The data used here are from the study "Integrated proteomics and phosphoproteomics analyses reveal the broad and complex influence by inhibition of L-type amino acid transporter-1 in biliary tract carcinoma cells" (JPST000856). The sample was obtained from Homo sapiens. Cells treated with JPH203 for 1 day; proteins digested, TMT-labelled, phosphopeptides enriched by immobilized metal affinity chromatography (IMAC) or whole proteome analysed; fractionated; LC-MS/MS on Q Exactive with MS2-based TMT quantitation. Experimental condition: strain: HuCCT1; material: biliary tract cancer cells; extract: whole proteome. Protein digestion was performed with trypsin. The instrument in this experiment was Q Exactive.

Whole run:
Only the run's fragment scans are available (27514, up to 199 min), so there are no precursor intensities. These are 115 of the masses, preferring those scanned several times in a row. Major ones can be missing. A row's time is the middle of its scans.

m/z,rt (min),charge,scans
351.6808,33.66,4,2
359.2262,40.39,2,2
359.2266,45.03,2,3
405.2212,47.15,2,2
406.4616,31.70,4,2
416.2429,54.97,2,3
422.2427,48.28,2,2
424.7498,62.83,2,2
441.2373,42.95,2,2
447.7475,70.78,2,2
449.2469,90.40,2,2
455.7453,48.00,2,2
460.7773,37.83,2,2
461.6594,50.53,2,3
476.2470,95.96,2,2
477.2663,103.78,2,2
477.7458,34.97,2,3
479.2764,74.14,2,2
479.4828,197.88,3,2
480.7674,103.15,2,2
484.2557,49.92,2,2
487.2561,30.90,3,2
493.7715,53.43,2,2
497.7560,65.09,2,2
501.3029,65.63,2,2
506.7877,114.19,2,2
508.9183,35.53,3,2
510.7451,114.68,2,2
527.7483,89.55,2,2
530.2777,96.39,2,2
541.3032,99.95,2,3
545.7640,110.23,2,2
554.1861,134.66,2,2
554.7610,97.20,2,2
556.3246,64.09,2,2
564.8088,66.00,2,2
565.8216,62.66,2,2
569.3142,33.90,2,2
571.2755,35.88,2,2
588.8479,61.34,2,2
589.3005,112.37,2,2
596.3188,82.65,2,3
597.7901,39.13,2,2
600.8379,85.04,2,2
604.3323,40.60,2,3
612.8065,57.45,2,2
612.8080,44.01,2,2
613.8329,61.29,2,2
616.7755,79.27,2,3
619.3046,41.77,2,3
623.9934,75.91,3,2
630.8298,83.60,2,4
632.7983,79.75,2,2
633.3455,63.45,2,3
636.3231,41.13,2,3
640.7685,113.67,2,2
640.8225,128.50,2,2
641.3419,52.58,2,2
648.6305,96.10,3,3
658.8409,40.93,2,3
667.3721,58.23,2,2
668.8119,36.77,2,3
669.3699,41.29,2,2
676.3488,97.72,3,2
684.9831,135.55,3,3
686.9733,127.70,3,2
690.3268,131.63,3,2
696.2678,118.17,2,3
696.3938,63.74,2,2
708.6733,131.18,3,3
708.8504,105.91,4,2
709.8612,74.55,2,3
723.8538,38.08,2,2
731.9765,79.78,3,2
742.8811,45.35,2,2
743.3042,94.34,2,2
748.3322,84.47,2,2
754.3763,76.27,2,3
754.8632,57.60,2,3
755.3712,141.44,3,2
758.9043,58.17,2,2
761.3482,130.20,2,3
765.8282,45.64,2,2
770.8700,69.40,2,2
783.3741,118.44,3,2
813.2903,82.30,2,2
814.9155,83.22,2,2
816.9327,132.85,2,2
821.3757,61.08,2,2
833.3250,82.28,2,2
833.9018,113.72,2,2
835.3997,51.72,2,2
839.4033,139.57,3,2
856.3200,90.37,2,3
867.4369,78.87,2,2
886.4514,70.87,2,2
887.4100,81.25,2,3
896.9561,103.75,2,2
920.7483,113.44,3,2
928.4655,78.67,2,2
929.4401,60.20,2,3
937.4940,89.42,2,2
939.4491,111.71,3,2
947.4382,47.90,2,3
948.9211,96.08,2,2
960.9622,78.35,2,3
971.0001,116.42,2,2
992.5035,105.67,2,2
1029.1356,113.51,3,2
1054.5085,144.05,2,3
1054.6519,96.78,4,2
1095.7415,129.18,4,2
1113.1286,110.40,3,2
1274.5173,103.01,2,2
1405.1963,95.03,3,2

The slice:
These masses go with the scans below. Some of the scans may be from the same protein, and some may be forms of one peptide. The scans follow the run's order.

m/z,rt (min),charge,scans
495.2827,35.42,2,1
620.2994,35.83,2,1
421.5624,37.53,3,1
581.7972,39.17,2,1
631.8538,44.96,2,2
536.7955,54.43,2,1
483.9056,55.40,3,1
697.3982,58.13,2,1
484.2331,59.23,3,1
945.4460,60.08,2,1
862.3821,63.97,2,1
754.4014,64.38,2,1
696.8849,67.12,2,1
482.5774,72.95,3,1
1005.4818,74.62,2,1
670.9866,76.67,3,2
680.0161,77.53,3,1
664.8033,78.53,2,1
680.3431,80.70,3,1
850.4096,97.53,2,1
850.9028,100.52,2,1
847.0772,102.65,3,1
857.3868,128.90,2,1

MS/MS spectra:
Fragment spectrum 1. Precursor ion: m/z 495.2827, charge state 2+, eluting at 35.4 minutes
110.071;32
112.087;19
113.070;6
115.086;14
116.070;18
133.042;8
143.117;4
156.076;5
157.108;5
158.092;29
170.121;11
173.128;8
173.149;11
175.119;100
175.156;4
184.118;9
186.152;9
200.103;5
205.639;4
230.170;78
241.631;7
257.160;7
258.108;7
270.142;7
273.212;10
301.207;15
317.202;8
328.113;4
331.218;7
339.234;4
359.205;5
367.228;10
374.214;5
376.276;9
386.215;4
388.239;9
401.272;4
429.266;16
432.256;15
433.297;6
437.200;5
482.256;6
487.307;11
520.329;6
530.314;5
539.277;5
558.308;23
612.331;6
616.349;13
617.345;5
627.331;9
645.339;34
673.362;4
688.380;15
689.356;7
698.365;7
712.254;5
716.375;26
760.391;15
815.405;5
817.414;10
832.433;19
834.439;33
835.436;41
Top candidate: [+229.1629]-AQQ[+0.9840]SAVR, 95%
Fragment assignments: 175.119 (y1) | 432.256 (y4) | 689.356 (y6) | 301.207 (b1) | 429.266 (b2) | 558.308 (b3) | 645.339 (b4) | 716.375 (b5) | 157.108 (y1-H2O) | 158.092 (y1-NH3) | 257.160 (y2-NH3) | 627.331 (b4-H2O) | 698.365 (b5-H2O) | 273.212 (a1) | 401.272 (a2) | 530.314 (a3) | 617.345 (a4) | 688.380 (a5) | 112.087 (imm. R-NH3) | 230.170 (intact tag)

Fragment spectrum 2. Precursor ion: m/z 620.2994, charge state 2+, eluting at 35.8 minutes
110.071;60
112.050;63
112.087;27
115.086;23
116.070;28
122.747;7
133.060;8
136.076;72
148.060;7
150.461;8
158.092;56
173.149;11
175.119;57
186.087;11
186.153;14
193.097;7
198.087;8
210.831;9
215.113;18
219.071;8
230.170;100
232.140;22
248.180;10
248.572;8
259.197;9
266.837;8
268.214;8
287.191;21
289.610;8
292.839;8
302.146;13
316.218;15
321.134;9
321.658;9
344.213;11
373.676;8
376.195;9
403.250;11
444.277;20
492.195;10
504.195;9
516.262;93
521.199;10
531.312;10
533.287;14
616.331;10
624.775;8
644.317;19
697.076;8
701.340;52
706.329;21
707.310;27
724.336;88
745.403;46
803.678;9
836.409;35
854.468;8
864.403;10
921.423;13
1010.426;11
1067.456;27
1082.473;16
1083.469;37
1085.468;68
Top candidate: [+229.1629]-GGGDQGYGSGR, 99%
Fragment assignments: 175.119 (y1) | 232.140 (y2) | 376.195 (y4) | 724.336 (y7) | 287.191 (b1) | 344.213 (b2) | 516.262 (b4) | 644.317 (b5) | 701.340 (b6) | 864.403 (b7) | 921.423 (b8) | 158.092 (y1-NH3) | 215.113 (y2-NH3) | 302.146 (y3-NH3) | 706.329 (y7-H2O) | 707.310 (y7-NH3) | 259.197 (a1) | 316.218 (a2) | 836.409 (a7) | 186.087 (QG internal) | 112.087 (imm. R-NH3) | 136.076 (imm. Y) | 230.170 (intact tag)

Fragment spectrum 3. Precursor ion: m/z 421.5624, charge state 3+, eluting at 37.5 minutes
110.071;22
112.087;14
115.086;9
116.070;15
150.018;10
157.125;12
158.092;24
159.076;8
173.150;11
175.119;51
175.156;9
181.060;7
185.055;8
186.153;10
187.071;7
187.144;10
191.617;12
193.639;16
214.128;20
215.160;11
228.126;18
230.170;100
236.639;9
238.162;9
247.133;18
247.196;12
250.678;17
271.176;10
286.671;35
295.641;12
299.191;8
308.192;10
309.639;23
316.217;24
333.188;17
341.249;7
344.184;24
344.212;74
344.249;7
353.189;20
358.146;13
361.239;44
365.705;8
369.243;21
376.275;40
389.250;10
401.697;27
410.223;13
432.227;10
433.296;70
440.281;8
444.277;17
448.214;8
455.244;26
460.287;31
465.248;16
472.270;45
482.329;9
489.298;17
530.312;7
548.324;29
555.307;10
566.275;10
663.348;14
Top candidate: [+229.1629]-NQQDDGK[+229.1629], 99%
Fragment assignments: 376.275 (y1) | 433.296 (y2) | 548.324 (y3) | 663.348 (y4) | 344.212 (b1) | 472.270 (b2) | 530.312 (y3-H2O) | 455.244 (b2-NH3) | 316.217 (a1) | 444.277 (a2) | 230.170 (intact tag)

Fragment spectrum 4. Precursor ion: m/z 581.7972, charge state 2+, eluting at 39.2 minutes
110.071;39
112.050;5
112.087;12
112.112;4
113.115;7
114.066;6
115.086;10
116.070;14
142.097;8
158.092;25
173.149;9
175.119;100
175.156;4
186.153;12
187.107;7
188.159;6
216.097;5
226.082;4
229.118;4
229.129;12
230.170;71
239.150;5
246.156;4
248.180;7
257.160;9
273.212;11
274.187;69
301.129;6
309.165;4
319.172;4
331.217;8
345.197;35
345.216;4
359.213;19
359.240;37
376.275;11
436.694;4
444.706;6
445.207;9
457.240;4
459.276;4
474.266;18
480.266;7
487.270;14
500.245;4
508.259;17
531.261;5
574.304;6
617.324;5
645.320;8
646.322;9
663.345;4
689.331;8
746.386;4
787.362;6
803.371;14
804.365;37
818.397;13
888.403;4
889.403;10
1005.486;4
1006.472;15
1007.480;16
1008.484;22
Top candidate: [+229.1629]-EQSN[+0.9840]DIAR, 99%
Fragment assignments: 175.119 (y1) | 246.156 (y2) | 359.240 (y3) | 474.266 (y4) | 359.213 (b1) | 487.270 (b2) | 574.304 (b3) | 689.331 (b4) | 804.365 (b5) | 158.092 (y1-NH3) | 229.129 (y2-NH3) | 457.240 (y4-NH3) | 787.362 (y7-NH3) | 331.217 (a1) | 459.276 (a2) | 112.087 (imm. R-NH3) | 230.170 (intact tag)

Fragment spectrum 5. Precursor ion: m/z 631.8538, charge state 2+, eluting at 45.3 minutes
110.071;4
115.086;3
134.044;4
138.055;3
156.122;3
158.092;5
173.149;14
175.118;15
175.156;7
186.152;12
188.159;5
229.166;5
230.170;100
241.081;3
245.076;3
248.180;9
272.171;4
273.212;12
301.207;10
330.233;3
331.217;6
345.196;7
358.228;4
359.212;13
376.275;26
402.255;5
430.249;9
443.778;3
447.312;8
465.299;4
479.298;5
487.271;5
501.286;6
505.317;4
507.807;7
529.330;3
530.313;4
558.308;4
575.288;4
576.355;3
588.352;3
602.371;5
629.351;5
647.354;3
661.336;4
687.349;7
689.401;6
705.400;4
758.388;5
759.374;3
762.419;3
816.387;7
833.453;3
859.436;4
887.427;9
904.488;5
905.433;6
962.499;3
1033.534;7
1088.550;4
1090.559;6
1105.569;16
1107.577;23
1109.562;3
Top candidate: [+229.1629]-QEAEEAK[+229.1629], 75%
Fragment assignments: 376.275 (y1) | 447.312 (y2) | 576.355 (y3) | 705.400 (y4) | 358.228 (b1) | 487.271 (b2) | 558.308 (b3) | 687.349 (b4) | 816.387 (b5) | 887.427 (b6) | 330.233 (a1) | 530.313 (a3) | 859.436 (a6) | 230.170 (intact tag)

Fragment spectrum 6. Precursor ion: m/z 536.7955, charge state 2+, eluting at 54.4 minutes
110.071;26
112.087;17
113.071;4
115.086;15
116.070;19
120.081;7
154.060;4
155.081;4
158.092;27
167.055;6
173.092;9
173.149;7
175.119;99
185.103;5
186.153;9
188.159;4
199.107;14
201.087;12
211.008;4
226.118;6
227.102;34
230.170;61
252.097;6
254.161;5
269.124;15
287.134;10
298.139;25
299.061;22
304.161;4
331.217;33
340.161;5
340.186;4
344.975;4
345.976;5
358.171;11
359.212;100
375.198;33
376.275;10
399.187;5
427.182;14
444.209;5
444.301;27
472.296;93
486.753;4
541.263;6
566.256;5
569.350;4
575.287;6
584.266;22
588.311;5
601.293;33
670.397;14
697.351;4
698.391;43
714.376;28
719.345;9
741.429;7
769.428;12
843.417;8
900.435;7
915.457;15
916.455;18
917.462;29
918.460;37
Top candidate: [+229.1629]-EPLEAER, 55% or [+229.1629]-ELPEAER, 40%
The peaks leave doubt about the order of one residue pair.
Fragment assignments for the first candidate: 175.119 (y1) | 304.161 (y2) | 375.198 (y3) | 714.376 (y6) | 359.212 (b1) | 569.350 (b3) | 698.391 (b4) | 769.428 (b5) | 158.092 (y1-NH3) | 287.134 (y2-NH3) | 358.171 (y3-NH3) | 697.351 (y6-NH3) | 331.217 (a1) | 670.397 (a4) | 741.429 (a5) | 340.186 (PLE internal) | 112.087 (imm. R-NH3) | 230.170 (intact tag)

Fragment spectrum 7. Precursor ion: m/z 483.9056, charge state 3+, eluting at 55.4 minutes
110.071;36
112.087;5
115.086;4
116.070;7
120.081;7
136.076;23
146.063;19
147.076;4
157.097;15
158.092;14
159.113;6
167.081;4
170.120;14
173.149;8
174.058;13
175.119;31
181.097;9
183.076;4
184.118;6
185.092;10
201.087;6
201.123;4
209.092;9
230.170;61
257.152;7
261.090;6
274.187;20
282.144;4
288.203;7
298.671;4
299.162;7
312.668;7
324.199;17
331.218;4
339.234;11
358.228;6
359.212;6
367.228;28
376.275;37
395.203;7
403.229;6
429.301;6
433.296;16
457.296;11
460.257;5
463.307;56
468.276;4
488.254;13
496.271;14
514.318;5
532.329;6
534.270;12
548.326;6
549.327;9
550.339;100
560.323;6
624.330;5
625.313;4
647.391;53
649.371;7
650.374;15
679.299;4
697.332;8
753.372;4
Top candidate: [+229.1629]-HEQEYMEVR, 99%
Fragment assignments: 175.119 (y1) | 274.187 (y2) | 403.229 (y3) | 534.270 (y4) | 697.332 (y5) | 367.228 (b1) | 184.118 (b1++) | 496.271 (b2) | 624.330 (b3) | 312.668 (b3++) | 753.372 (b4) | 158.092 (y1-NH3) | 339.234 (a1) | 468.276 (a2) | 110.071 (imm. H) | 112.087 (imm. R-NH3) | 136.076 (imm. Y) | 230.170 (intact tag)

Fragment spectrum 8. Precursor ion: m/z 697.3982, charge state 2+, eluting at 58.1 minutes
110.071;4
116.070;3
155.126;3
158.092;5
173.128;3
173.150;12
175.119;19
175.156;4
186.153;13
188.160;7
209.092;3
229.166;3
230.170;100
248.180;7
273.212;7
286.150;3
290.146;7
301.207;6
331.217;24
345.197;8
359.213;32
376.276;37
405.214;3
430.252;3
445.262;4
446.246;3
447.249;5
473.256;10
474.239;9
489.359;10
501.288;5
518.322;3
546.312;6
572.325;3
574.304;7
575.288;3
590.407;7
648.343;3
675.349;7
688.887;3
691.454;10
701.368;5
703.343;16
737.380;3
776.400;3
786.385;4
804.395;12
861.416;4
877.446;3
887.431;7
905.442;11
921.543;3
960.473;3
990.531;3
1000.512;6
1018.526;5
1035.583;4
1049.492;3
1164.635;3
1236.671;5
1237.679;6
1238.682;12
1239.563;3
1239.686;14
Top candidate: [+229.1629]-ENTQ[+0.9840]TTIK[+229.1629], 95%
Fragment assignments: 376.276 (y1) | 489.359 (y2) | 590.407 (y3) | 691.454 (y4) | 921.543 (y6) | 1035.583 (y7) | 359.213 (b1) | 473.256 (b2) | 574.304 (b3) | 703.343 (b4) | 804.395 (b5) | 905.442 (b6) | 1018.526 (b7) | 786.385 (b5-H2O) | 887.431 (b6-H2O) | 1000.512 (b7-H2O) | 331.217 (a1) | 445.262 (a2) | 546.312 (a3) | 675.349 (a4) | 776.400 (a5) | 877.446 (a6) | 990.531 (a7) | 688.887 (p-NH3++) | 230.170 (intact tag)

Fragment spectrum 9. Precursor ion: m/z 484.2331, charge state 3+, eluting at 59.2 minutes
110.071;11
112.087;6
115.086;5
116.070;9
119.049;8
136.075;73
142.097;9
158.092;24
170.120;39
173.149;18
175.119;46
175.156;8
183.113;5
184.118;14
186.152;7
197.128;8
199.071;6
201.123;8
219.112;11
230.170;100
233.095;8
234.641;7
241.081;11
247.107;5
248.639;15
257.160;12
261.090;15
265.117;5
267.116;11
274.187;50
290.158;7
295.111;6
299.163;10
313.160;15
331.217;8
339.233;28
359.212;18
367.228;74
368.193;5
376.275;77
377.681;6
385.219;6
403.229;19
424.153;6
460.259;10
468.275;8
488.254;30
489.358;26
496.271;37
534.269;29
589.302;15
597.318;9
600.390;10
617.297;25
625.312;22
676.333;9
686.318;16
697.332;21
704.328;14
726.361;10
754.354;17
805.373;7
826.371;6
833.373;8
Against scan 7, the neutral mass is about 0.98 Da heavier. Recurring here: scan 7's b1, b1++, b2, y1, y2, y3, y4 and y5. Moved by the same mass, divided by the ion's charge: that scan's b3 to 625.312, b3++ to 313.160, b4 to 754.354.
Top candidate: [+229.1629]-HEQ[+0.9840]EYMEVR, 99%
Fragment assignments: 175.119 (y1) | 274.187 (y2) | 403.229 (y3) | 534.269 (y4) | 697.332 (y5) | 826.371 (y6) | 367.228 (b1) | 184.118 (b1++) | 496.271 (b2) | 248.639 (b2++) | 625.312 (b3) | 313.160 (b3++) | 754.354 (b4) | 377.681 (b4++) | 158.092 (y1-NH3) | 257.160 (y2-NH3) | 385.219 (y3-H2O) | 339.233 (a1) | 468.275 (a2) | 597.318 (a3) | 726.361 (a4) | 233.095 (ME-CO internal) | 261.090 (ME internal) | 267.116 (YM-CO internal) | 295.111 (YM internal) | 424.153 (EYM internal) | 110.071 (imm. H) | 112.087 (imm. R-NH3) | 136.075 (imm. Y) | 230.170 (intact tag)

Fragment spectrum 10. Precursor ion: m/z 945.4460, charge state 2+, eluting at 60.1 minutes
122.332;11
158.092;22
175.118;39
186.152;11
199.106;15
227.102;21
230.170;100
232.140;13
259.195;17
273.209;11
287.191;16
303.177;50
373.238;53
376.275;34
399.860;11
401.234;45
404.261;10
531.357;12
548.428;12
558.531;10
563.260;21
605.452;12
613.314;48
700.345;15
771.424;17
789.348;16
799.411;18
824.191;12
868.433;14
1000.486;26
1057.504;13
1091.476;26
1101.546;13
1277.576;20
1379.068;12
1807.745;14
Top candidate: [+229.1629]-GNPDSVSNTPEMEQR, 99%
Fragment assignments: 175.118 (y1) | 303.177 (y2) | 563.260 (y4) | 789.348 (y6) | 1091.476 (y9) | 1277.576 (y11) | 287.191 (b1) | 401.234 (b2) | 613.314 (b4) | 700.345 (b5) | 799.411 (b6) | 1000.486 (b8) | 158.092 (y1-NH3) | 868.433 (b7-H2O) | 259.195 (a1) | 373.238 (a2) | 199.106 (TP internal) | 227.102 (PE internal) | 230.170 (intact tag)

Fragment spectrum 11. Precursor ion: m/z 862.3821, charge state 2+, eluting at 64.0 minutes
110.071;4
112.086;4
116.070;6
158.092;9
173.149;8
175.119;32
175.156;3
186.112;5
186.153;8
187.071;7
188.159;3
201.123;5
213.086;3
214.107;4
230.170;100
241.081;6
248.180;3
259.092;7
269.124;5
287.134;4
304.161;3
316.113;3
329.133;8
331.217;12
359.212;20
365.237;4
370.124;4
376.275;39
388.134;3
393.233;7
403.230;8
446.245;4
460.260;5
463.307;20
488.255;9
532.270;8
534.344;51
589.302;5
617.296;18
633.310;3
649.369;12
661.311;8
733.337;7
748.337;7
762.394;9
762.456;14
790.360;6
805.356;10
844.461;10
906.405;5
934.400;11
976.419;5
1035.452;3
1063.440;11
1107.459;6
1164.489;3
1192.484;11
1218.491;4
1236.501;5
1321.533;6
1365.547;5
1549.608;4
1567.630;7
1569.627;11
Top candidate: [+229.1629]-EEEMGEEEEVER, 99%
Fragment assignments: 175.119 (y1) | 304.161 (y2) | 403.230 (y3) | 532.270 (y4) | 661.311 (y5) | 790.360 (y6) | 976.419 (y8) | 1107.459 (y9) | 1236.501 (y10) | 1365.547 (y11) | 359.212 (b1) | 488.255 (b2) | 617.296 (b3) | 748.337 (b4) | 805.356 (b5) | 934.400 (b6) | 1063.440 (b7) | 1192.484 (b8) | 1321.533 (b9) | 158.092 (y1-NH3) | 287.134 (y2-NH3) | 1218.491 (y10-H2O) | 331.217 (a1) | 460.260 (a2) | 589.302 (a3) | 906.405 (a6) | 1035.452 (a7) | 1164.489 (a8) | 316.113 (GEE internal) | 370.124 (EEE-H2O internal) | 388.134 (EEE internal) | 112.086 (imm. R-NH3) | 230.170 (intact tag)

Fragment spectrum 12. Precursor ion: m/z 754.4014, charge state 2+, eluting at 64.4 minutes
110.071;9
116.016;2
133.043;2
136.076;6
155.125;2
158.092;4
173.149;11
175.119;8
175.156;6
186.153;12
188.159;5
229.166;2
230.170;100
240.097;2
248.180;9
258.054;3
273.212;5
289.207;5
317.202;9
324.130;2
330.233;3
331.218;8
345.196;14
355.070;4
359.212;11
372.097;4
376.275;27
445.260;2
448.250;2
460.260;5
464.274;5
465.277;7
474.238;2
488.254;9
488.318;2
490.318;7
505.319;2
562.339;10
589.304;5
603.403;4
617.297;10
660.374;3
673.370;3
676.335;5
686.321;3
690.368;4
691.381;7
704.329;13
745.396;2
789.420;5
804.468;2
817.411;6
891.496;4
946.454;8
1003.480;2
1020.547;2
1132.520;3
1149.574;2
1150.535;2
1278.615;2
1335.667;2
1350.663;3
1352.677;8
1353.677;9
Top candidate: [+229.1629]-EEESIEGEK[+229.1629], 99%
Fragment assignments: 376.275 (y1) | 505.319 (y2) | 562.339 (y3) | 691.381 (y4) | 804.468 (y5) | 891.496 (y6) | 1020.547 (y7) | 1149.574 (y8) | 359.212 (b1) | 488.254 (b2) | 617.297 (b3) | 704.329 (b4) | 817.411 (b5) | 946.454 (b6) | 1003.480 (b7) | 1132.520 (b8) | 673.370 (y4-H2O) | 686.321 (b4-H2O) | 331.218 (a1) | 460.260 (a2) | 589.304 (a3) | 676.335 (a4) | 789.420 (a5) | 745.396 (p-H2O++) | 230.170 (intact tag)

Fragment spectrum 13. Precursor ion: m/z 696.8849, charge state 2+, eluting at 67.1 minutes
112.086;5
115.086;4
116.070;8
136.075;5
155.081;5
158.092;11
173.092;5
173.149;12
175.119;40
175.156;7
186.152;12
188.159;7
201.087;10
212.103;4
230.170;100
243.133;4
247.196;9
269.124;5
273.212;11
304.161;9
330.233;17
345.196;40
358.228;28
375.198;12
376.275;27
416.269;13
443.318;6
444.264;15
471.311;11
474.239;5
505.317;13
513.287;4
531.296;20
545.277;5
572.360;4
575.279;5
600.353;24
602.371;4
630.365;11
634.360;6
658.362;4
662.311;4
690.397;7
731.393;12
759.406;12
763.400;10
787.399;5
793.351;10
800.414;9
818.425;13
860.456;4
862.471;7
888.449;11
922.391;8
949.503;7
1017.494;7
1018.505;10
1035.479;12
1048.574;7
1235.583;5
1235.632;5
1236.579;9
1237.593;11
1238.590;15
Top candidate: [+229.1629]-DVSVEEEK[+229.1629], 99%
Fragment assignments: 376.275 (y1) | 505.317 (y2) | 634.360 (y3) | 763.400 (y4) | 862.471 (y5) | 949.503 (y6) | 1048.574 (y7) | 345.196 (b1) | 444.264 (b2) | 531.296 (b3) | 630.365 (b4) | 759.406 (b5) | 888.449 (b6) | 1017.494 (b7) | 513.287 (b3-H2O) | 416.269 (a2) | 602.371 (a4) | 860.456 (a6) | 230.170 (intact tag)
Further peaks fit a co-eluting peptide: [+229.1629]-QLEMSAEAER (2+), giving 175.119 (y1) | 304.161 (y2) | 375.198 (y3) | 471.311 (b2) | 575.279 (y5) | 600.353 (b3) | 662.311 (y6) | 731.393 (b4) | 793.351 (y7) | 818.425 (b5) | 922.391 (y8) | 1018.505 (b7) | 1035.479 (y9)

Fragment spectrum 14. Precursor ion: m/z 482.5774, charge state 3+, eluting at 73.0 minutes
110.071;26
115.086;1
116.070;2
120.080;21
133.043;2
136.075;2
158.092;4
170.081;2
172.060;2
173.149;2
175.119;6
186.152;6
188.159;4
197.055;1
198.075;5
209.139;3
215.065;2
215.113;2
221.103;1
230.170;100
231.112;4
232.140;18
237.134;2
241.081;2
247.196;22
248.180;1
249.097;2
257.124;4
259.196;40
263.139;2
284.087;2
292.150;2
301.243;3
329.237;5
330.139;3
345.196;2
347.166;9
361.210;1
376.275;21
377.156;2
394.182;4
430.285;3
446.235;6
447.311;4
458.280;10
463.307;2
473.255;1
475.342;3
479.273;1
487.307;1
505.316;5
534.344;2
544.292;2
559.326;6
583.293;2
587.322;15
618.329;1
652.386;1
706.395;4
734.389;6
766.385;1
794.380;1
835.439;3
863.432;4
Top candidate: [+229.1629]-VQ[+0.9840]EFEHVN[+0.9840]GR, 99%
Fragment assignments: 175.119 (y1) | 232.140 (y2) | 347.166 (y3) | 446.235 (y4) | 583.293 (y5) | 292.150 (y5++) | 329.237 (b1) | 458.280 (b2) | 587.322 (b3) | 734.389 (b4) | 863.432 (b5) | 158.092 (y1-NH3) | 215.113 (y2-NH3) | 330.139 (y3-NH3) | 301.243 (a1) | 430.285 (a2) | 559.326 (a3) | 706.395 (a4) | 835.439 (a5) | 110.071 (imm. H) | 120.080 (imm. F) | 230.170 (intact tag)

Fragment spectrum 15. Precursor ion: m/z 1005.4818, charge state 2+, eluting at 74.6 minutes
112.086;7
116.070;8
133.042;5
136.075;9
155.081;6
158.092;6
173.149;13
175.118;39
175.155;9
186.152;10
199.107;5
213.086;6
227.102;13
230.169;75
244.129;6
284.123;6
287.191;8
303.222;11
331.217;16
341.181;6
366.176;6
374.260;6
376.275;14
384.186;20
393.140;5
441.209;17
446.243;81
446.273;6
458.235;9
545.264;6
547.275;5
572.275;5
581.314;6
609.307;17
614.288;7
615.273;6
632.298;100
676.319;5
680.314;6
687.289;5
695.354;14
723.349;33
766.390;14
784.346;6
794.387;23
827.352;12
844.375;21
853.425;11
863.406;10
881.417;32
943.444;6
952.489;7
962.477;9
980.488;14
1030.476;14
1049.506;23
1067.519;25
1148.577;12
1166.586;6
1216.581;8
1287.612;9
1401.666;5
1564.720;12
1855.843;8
Top candidate: [+229.1629]-TDYNASVSVPDSSGPER, 99%
Fragment assignments: 175.118 (y1) | 458.235 (y4) | 545.264 (y5) | 632.298 (y6) | 844.375 (y8) | 943.444 (y9) | 1030.476 (y10) | 1216.581 (y12) | 1287.612 (y13) | 1401.666 (y14) | 1564.720 (y15) | 331.217 (b1) | 446.243 (b2) | 609.307 (b3) | 723.349 (b4) | 794.387 (b5) | 881.417 (b6) | 980.488 (b7) | 1067.519 (b8) | 1166.586 (b9) | 158.092 (y1-NH3) | 384.186 (y3-NH3) | 441.209 (y4-NH3) | 614.288 (y6-H2O) | 615.273 (y6-NH3) | 827.352 (y8-NH3) | 863.406 (b6-H2O) | 962.477 (b7-H2O) | 1049.506 (b8-H2O) | 1148.577 (b9-H2O) | 303.222 (a1) | 581.314 (a3) | 695.354 (a4) | 766.390 (a5) | 853.425 (a6) | 952.489 (a7) | 155.081 (GP internal) | 199.107 (PE-CO internal) | 213.086 (PD internal) | 227.102 (PE internal) | 284.123 (GPE internal) | 393.140 (DYN internal) | 112.086 (imm. R-NH3) | 136.075 (imm. Y) | 230.169 (intact tag)

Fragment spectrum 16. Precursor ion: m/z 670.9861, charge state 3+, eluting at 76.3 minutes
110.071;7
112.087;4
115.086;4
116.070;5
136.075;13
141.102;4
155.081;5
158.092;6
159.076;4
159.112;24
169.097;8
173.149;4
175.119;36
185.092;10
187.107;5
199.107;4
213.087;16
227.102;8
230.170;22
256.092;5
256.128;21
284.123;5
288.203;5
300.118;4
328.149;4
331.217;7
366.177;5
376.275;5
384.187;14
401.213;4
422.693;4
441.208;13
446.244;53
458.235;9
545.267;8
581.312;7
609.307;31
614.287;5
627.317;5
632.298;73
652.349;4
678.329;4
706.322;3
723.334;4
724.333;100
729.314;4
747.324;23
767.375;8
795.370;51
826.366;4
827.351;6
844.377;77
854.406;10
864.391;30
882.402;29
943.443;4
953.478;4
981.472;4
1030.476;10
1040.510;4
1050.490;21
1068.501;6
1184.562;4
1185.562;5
Relative to scan 15, the neutral mass is about 0.99 Da heavier. The peaks in common include that scan's b3, y1, y4, y5, y6, y8, y9 and y10. Moved by the same mass: that scan's b4 to 724.333, b5 to 795.370, b6 to 882.402, b7 to 981.472, b8 to 1068.501.
Top candidate: [+229.1629]-TDYN[+0.9840]ASVSVPDSSGPER, 99%
Fragment assignments: 175.119 (y1) | 401.213 (y3) | 458.235 (y4) | 545.267 (y5) | 632.298 (y6) | 747.324 (y7) | 844.377 (y8) | 422.693 (y8++) | 943.443 (y9) | 1030.476 (y10) | 331.217 (b1) | 446.244 (b2) | 609.307 (b3) | 724.333 (b4) | 795.370 (b5) | 882.402 (b6) | 981.472 (b7) | 1068.501 (b8) | 158.092 (y1-NH3) | 384.187 (y3-NH3) | 441.208 (y4-NH3) | 614.287 (y6-H2O) | 729.314 (y7-H2O) | 826.366 (y8-H2O) | 827.351 (y8-NH3) | 706.322 (b4-H2O) | 864.391 (b6-H2O) | 1050.490 (b8-H2O) | 581.312 (a3) | 767.375 (a5) | 854.406 (a6) | 953.478 (a7) | 1040.510 (a8) | 155.081 (GP internal) | 159.076 (AS internal) | 159.112 (SV-CO internal) | 169.097 (SV-H2O internal) | 185.092 (PD-CO internal) | 187.107 (SV internal) | 199.107 (PE-CO internal) | 213.087 (PD internal) | 227.102 (PE internal) | 284.123 (GPE internal) | 300.118 (PDS internal) | 112.087 (imm. R-NH3) | 136.075 (imm. Y) | 230.170 (intact tag)

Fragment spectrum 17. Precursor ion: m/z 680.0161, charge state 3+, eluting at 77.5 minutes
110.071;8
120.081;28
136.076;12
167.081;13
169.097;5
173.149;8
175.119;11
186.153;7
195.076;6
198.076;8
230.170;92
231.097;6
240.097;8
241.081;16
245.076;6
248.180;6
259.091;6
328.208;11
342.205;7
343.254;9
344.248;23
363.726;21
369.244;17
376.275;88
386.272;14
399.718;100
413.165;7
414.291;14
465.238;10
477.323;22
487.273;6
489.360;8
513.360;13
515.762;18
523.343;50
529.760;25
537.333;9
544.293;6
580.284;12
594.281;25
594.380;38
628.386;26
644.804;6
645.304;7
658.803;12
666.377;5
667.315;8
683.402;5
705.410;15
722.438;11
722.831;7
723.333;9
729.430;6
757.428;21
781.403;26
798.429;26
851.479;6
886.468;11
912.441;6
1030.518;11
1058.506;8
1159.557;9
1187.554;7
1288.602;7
Top candidate: [+229.1629]-RPAEDMEEEQAFK[+229.1629], 99%
Fragment assignments: 376.275 (y1) | 523.343 (y2) | 594.380 (y3) | 722.438 (y4) | 851.479 (y5) | 386.272 (b1) | 683.402 (b4) | 342.205 (b4++) | 798.429 (b5) | 399.718 (b5++) | 465.238 (b6++) | 1058.506 (b7) | 529.760 (b7++) | 1187.554 (b8) | 594.281 (b8++) | 658.803 (b9++) | 722.831 (b10++) | 705.410 (y4-NH3) | 537.333 (b3-NH3) | 666.377 (b4-NH3) | 781.403 (b5-NH3) | 912.441 (b6-NH3) | 1030.518 (a7) | 1159.557 (a8) | 169.097 (PA internal) | 231.097 (EE-CO internal) | 241.081 (EE-H2O internal) | 245.076 (ED internal) | 259.091 (EE internal) | 413.165 (PAED internal) | 120.081 (imm. F) | 230.170 (intact tag) | 723.333 (b10++ iso1)

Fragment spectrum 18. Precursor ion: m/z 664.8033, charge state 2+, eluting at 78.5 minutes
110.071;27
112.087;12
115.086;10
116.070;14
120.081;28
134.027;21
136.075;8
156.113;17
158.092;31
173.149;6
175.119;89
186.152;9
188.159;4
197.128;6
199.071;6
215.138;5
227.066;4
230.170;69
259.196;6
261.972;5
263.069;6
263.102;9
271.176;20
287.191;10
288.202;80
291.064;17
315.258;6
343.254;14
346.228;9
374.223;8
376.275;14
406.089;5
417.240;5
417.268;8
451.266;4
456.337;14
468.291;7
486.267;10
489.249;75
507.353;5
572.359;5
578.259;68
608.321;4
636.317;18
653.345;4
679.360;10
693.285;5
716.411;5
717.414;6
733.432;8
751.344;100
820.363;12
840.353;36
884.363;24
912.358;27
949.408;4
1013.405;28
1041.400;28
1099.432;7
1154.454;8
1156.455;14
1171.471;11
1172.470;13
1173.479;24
Top candidate: no reliable match

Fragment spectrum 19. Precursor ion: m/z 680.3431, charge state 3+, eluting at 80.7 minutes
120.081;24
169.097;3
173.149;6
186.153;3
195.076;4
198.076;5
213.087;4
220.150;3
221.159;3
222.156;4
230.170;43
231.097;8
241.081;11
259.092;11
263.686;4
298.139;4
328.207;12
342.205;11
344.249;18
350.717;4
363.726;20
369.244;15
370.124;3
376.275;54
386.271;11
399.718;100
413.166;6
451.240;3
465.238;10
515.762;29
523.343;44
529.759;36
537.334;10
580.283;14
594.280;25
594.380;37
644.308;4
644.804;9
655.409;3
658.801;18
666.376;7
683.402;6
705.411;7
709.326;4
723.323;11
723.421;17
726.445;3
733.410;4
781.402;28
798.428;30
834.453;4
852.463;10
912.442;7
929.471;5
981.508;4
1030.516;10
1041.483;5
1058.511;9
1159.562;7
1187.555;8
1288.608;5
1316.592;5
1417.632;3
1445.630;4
Relative to scan 17, this peptide measures about 0.98 Da heavier. Recurring here: that scan's b7, b7++, b8, b8++, b9++, y1, y2 and y3. Moved by the same mass, divided by the ion's charge: scan 17's b10++ to 723.323, y4 to 723.421, y5 to 852.463.
Top candidate: [+229.1629]-RPAEDMEEEQ[+0.9840]AFK[+229.1629], 99%
Fragment assignments: 376.275 (y1) | 523.343 (y2) | 594.380 (y3) | 723.421 (y4) | 852.463 (y5) | 981.508 (y6) | 386.271 (b1) | 683.402 (b4) | 342.205 (b4++) | 798.428 (b5) | 399.718 (b5++) | 929.471 (b6) | 465.238 (b6++) | 1058.511 (b7) | 529.759 (b7++) | 1187.555 (b8) | 594.280 (b8++) | 1316.592 (b9) | 658.801 (b9++) | 1445.630 (b10) | 723.323 (b10++) | 705.411 (y4-H2O) | 834.453 (y5-H2O) | 537.334 (b3-NH3) | 666.376 (b4-NH3) | 781.402 (b5-NH3) | 912.442 (b6-NH3) | 1041.483 (b7-NH3) | 655.409 (a4) | 1030.516 (a7) | 1159.562 (a8) | 1288.608 (a9) | 169.097 (PA internal) | 231.097 (EE-CO internal) | 241.081 (EE-H2O internal) | 259.092 (EE internal) | 298.139 (PAE internal) | 413.166 (PAED internal) | 120.081 (imm. F) | 230.170 (intact tag)

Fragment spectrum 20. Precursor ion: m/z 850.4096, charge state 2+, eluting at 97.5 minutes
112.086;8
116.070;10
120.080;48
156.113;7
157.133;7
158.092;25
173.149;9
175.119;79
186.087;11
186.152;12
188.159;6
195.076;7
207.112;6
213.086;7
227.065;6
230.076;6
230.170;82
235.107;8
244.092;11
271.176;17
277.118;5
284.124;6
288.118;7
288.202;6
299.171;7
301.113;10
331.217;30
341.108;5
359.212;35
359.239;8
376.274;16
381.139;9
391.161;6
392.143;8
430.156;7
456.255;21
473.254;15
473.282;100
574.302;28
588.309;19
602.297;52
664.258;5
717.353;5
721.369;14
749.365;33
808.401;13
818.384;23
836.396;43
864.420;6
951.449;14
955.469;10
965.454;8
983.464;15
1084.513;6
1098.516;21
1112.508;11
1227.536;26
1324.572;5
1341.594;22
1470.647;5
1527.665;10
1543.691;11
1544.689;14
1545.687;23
Top candidate: [+229.1629]-ENEFSFEDNAIR, 99%
Fragment assignments: 175.119 (y1) | 288.202 (y2) | 359.239 (y3) | 473.282 (y4) | 588.309 (y5) | 717.353 (y6) | 864.420 (y7) | 951.449 (y8) | 1098.516 (y9) | 359.212 (b1) | 473.254 (b2) | 602.297 (b3) | 749.365 (b4) | 836.396 (b5) | 983.464 (b6) | 1112.508 (b7) | 1227.536 (b8) | 158.092 (y1-NH3) | 271.176 (y2-NH3) | 456.255 (y4-NH3) | 818.384 (b5-H2O) | 965.454 (b6-H2O) | 331.217 (a1) | 574.302 (a3) | 721.369 (a4) | 808.401 (a5) | 955.469 (a6) | 1084.513 (a7) | 186.087 (NA internal) | 207.112 (FS-CO internal) | 230.076 (DN internal) | 235.107 (FS internal) | 244.092 (NE internal) | 277.118 (EF internal) | 299.171 (NAI internal) | 301.113 (DNA internal) | 391.161 (NEF internal) | 392.143 (FED internal) | 430.156 (EDNA internal) | 112.086 (imm. R-NH3) | 120.080 (imm. F) | 230.170 (intact tag)

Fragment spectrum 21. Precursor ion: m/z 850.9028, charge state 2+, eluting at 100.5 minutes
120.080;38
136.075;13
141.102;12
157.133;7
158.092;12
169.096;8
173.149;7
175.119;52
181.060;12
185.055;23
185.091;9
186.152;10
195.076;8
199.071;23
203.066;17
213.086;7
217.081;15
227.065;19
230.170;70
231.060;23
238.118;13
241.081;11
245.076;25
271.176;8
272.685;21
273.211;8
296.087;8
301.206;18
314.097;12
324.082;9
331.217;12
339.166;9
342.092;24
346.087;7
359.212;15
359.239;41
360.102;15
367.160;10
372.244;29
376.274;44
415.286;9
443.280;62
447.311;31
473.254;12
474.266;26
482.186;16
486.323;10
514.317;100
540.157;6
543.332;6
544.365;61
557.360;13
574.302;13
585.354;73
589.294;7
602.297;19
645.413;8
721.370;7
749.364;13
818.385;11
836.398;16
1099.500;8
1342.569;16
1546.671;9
Against scan 20, this peptide measures about 0.99 Da heavier. Recurring here: that scan's b1, b2, b3, b4, b5, y1 and y3. Shifted by that mass: that scan's y4 to 474.266, y5 to 589.294, y9 to 1099.500.
Top candidate: [+229.1629]-ENEFSFEDN[+0.9840]AIR, 99%
Fragment assignments: 175.119 (y1) | 359.239 (y3) | 474.266 (y4) | 589.294 (y5) | 1099.500 (y9) | 359.212 (b1) | 473.254 (b2) | 602.297 (b3) | 749.364 (b4) | 836.398 (b5) | 1342.569 (b9) | 158.092 (y1-NH3) | 271.176 (y2-NH3) | 818.385 (b5-H2O) | 331.217 (a1) | 574.302 (a3) | 721.370 (a4) | 342.092 (EDN[+0.9840]-H2O internal) | 360.102 (EDN[+0.9840] internal) | 120.080 (imm. F) | 230.170 (intact tag)

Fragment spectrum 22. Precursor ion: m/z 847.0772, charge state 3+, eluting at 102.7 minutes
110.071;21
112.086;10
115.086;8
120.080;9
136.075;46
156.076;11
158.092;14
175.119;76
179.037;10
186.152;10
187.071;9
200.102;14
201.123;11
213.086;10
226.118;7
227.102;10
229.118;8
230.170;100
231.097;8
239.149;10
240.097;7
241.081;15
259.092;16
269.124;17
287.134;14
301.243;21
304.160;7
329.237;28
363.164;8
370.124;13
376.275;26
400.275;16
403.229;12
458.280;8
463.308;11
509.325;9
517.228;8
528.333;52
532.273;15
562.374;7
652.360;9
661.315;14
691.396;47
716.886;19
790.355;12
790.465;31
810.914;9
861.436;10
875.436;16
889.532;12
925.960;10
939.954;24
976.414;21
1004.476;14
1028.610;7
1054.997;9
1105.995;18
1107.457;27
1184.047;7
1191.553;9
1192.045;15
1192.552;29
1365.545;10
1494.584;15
Compared with scan 11, this peptide measures about 815.46 Da heavier. The peaks in common include scan 11's y2, y3, y4, y5, y6, y8, y9 and y11.
Top candidate: [+229.1629]-VAQYVVREEEMGEEEEVER, 99%
Fragment assignments: 175.119 (y1) | 304.160 (y2) | 403.229 (y3) | 532.273 (y4) | 661.315 (y5) | 790.355 (y6) | 976.414 (y8) | 1107.457 (y9) | 1365.545 (y11) | 1494.584 (y12) | 1105.995 (y18++) | 329.237 (b1) | 400.275 (b2) | 528.333 (b3) | 691.396 (b4) | 790.465 (b5) | 889.532 (b6) | 652.360 (b9++) | 716.886 (b10++) | 810.914 (b12++) | 875.436 (b13++) | 939.954 (b14++) | 1004.476 (b15++) | 158.092 (y1-NH3) | 287.134 (y2-NH3) | 1028.610 (b7-NH3) | 301.243 (a1) | 187.071 (GE internal) | 200.102 (AQ internal) | 201.123 (EV-CO internal) | 229.118 (EV internal) | 231.097 (EE-CO internal) | 241.081 (EE-H2O internal) | 259.092 (EE internal) | 363.164 (AQY internal) | 112.086 (imm. R-NH3) | 136.075 (imm. Y) | 230.170 (intact tag)

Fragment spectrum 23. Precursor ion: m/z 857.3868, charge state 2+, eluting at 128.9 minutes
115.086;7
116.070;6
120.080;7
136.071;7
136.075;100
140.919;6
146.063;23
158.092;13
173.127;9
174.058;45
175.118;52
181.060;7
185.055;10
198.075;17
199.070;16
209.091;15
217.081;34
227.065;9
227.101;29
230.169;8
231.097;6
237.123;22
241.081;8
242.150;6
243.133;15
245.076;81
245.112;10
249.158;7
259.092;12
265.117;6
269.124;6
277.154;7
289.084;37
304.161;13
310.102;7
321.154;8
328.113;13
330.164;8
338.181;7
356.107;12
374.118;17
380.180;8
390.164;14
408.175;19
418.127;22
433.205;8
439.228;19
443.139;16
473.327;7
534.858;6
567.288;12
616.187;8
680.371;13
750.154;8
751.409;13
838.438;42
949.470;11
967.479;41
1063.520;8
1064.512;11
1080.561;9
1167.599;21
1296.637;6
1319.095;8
Top candidate: [+42.0106]-MDEESLESALQTYR, 99%
Fragment assignments: 175.118 (y1) | 338.181 (y2) | 439.228 (y3) | 567.288 (y4) | 680.371 (y5) | 751.409 (y6) | 838.438 (y7) | 967.479 (y8) | 1080.561 (y9) | 1167.599 (y10) | 1296.637 (y11) | 174.058 (b1) | 289.084 (b2) | 418.127 (b3) | 158.092 (y1-NH3) | 321.154 (y2-NH3) | 949.470 (y8-H2O) | 616.187 (b5-H2O) | 146.063 (a1) | 199.070 (ES-H2O internal) | 217.081 (ES internal) | 227.065 (DE-H2O internal) | 231.097 (EE-CO internal) | 237.123 (TY-CO internal) | 241.081 (EE-H2O internal) | 242.150 (LQ internal) | 243.133 (LE internal) | 245.076 (DE internal) | 259.092 (EE internal) | 265.117 (TY internal) | 330.164 (ESL internal) | 356.107 (DEE-H2O internal) | 374.118 (DEE internal) | 136.075 (imm. Y)

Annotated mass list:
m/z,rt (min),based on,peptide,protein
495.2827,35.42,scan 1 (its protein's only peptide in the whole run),[+229.1629]-AQQ[+0.9840]SAVR,PPAN (rests on one peptide)
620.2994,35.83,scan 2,[+229.1629]-GGGDQGYGSGR,RBM3
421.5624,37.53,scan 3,[+229.1629]-NQQDDGK[+229.1629],HNRNPDL
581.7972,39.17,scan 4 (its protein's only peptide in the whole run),[+229.1629]-EQSN[+0.9840]DIAR,CBX5 (rests on one peptide)
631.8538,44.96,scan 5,[+229.1629]-QEAEEAK[+229.1629] (uncertain),-
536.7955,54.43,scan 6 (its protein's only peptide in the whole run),[+229.1629]-EPLEAER (uncertain),"PALM3, if the peptide is right (rests on one peptide)"
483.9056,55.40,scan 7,[+229.1629]-HEQEYMEVR,TMED2
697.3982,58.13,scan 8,[+229.1629]-ENTQ[+0.9840]TTIK[+229.1629],HNRNPK
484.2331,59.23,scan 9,[+229.1629]-HEQ[+0.9840]EYMEVR,TMED2
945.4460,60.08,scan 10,[+229.1629]-GNPDSVSNTPEMEQR,NVL
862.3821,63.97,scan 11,[+229.1629]-EEEMGEEEEVER,CHD4
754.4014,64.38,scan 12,[+229.1629]-EEESIEGEK[+229.1629],CHD4
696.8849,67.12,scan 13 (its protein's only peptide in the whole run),[+229.1629]-DVSVEEEK[+229.1629],CYBC1 (rests on one peptide)
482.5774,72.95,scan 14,[+229.1629]-VQ[+0.9840]EFEHVN[+0.9840]GR,CHD4
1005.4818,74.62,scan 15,[+229.1629]-TDYNASVSVPDSSGPER,HNRNPK
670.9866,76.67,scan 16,[+229.1629]-TDYN[+0.9840]ASVSVPDSSGPER,HNRNPK
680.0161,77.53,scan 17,[+229.1629]-RPAEDMEEEQAFK[+229.1629],HNRNPK
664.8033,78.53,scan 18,unknown,-
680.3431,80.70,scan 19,[+229.1629]-RPAEDMEEEQ[+0.9840]AFK[+229.1629],HNRNPK
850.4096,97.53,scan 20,[+229.1629]-ENEFSFEDNAIR,CHD4 (or a close relative)
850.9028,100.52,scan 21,[+229.1629]-ENEFSFEDN[+0.9840]AIR,CHD4 (or a close relative)
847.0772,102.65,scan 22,[+229.1629]-VAQYVVREEEMGEEEEVER,CHD4
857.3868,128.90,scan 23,[+42.0106]-MDEESLESALQTYR,ZGPAT

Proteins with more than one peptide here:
- Scans 8, 15, 16, 17 and 19: 3 peptides of Heterogeneous nuclear ribonucleoprotein K (HNRNPK, P61978). These scans cover residues 22-34, 70-86 and 172-179 of its 463 residues.
- Scans 11, 12, 14, 20, 21 and 22: 5 peptides of Chromodomain-helicase-DNA-binding protein 4 (CHD4, Q14839). These scans cover residues 818-829, 1282-1300, 1506-1515 and 1573-1581 of its 1912 residues. 1 of the peptides could also come from a close relative.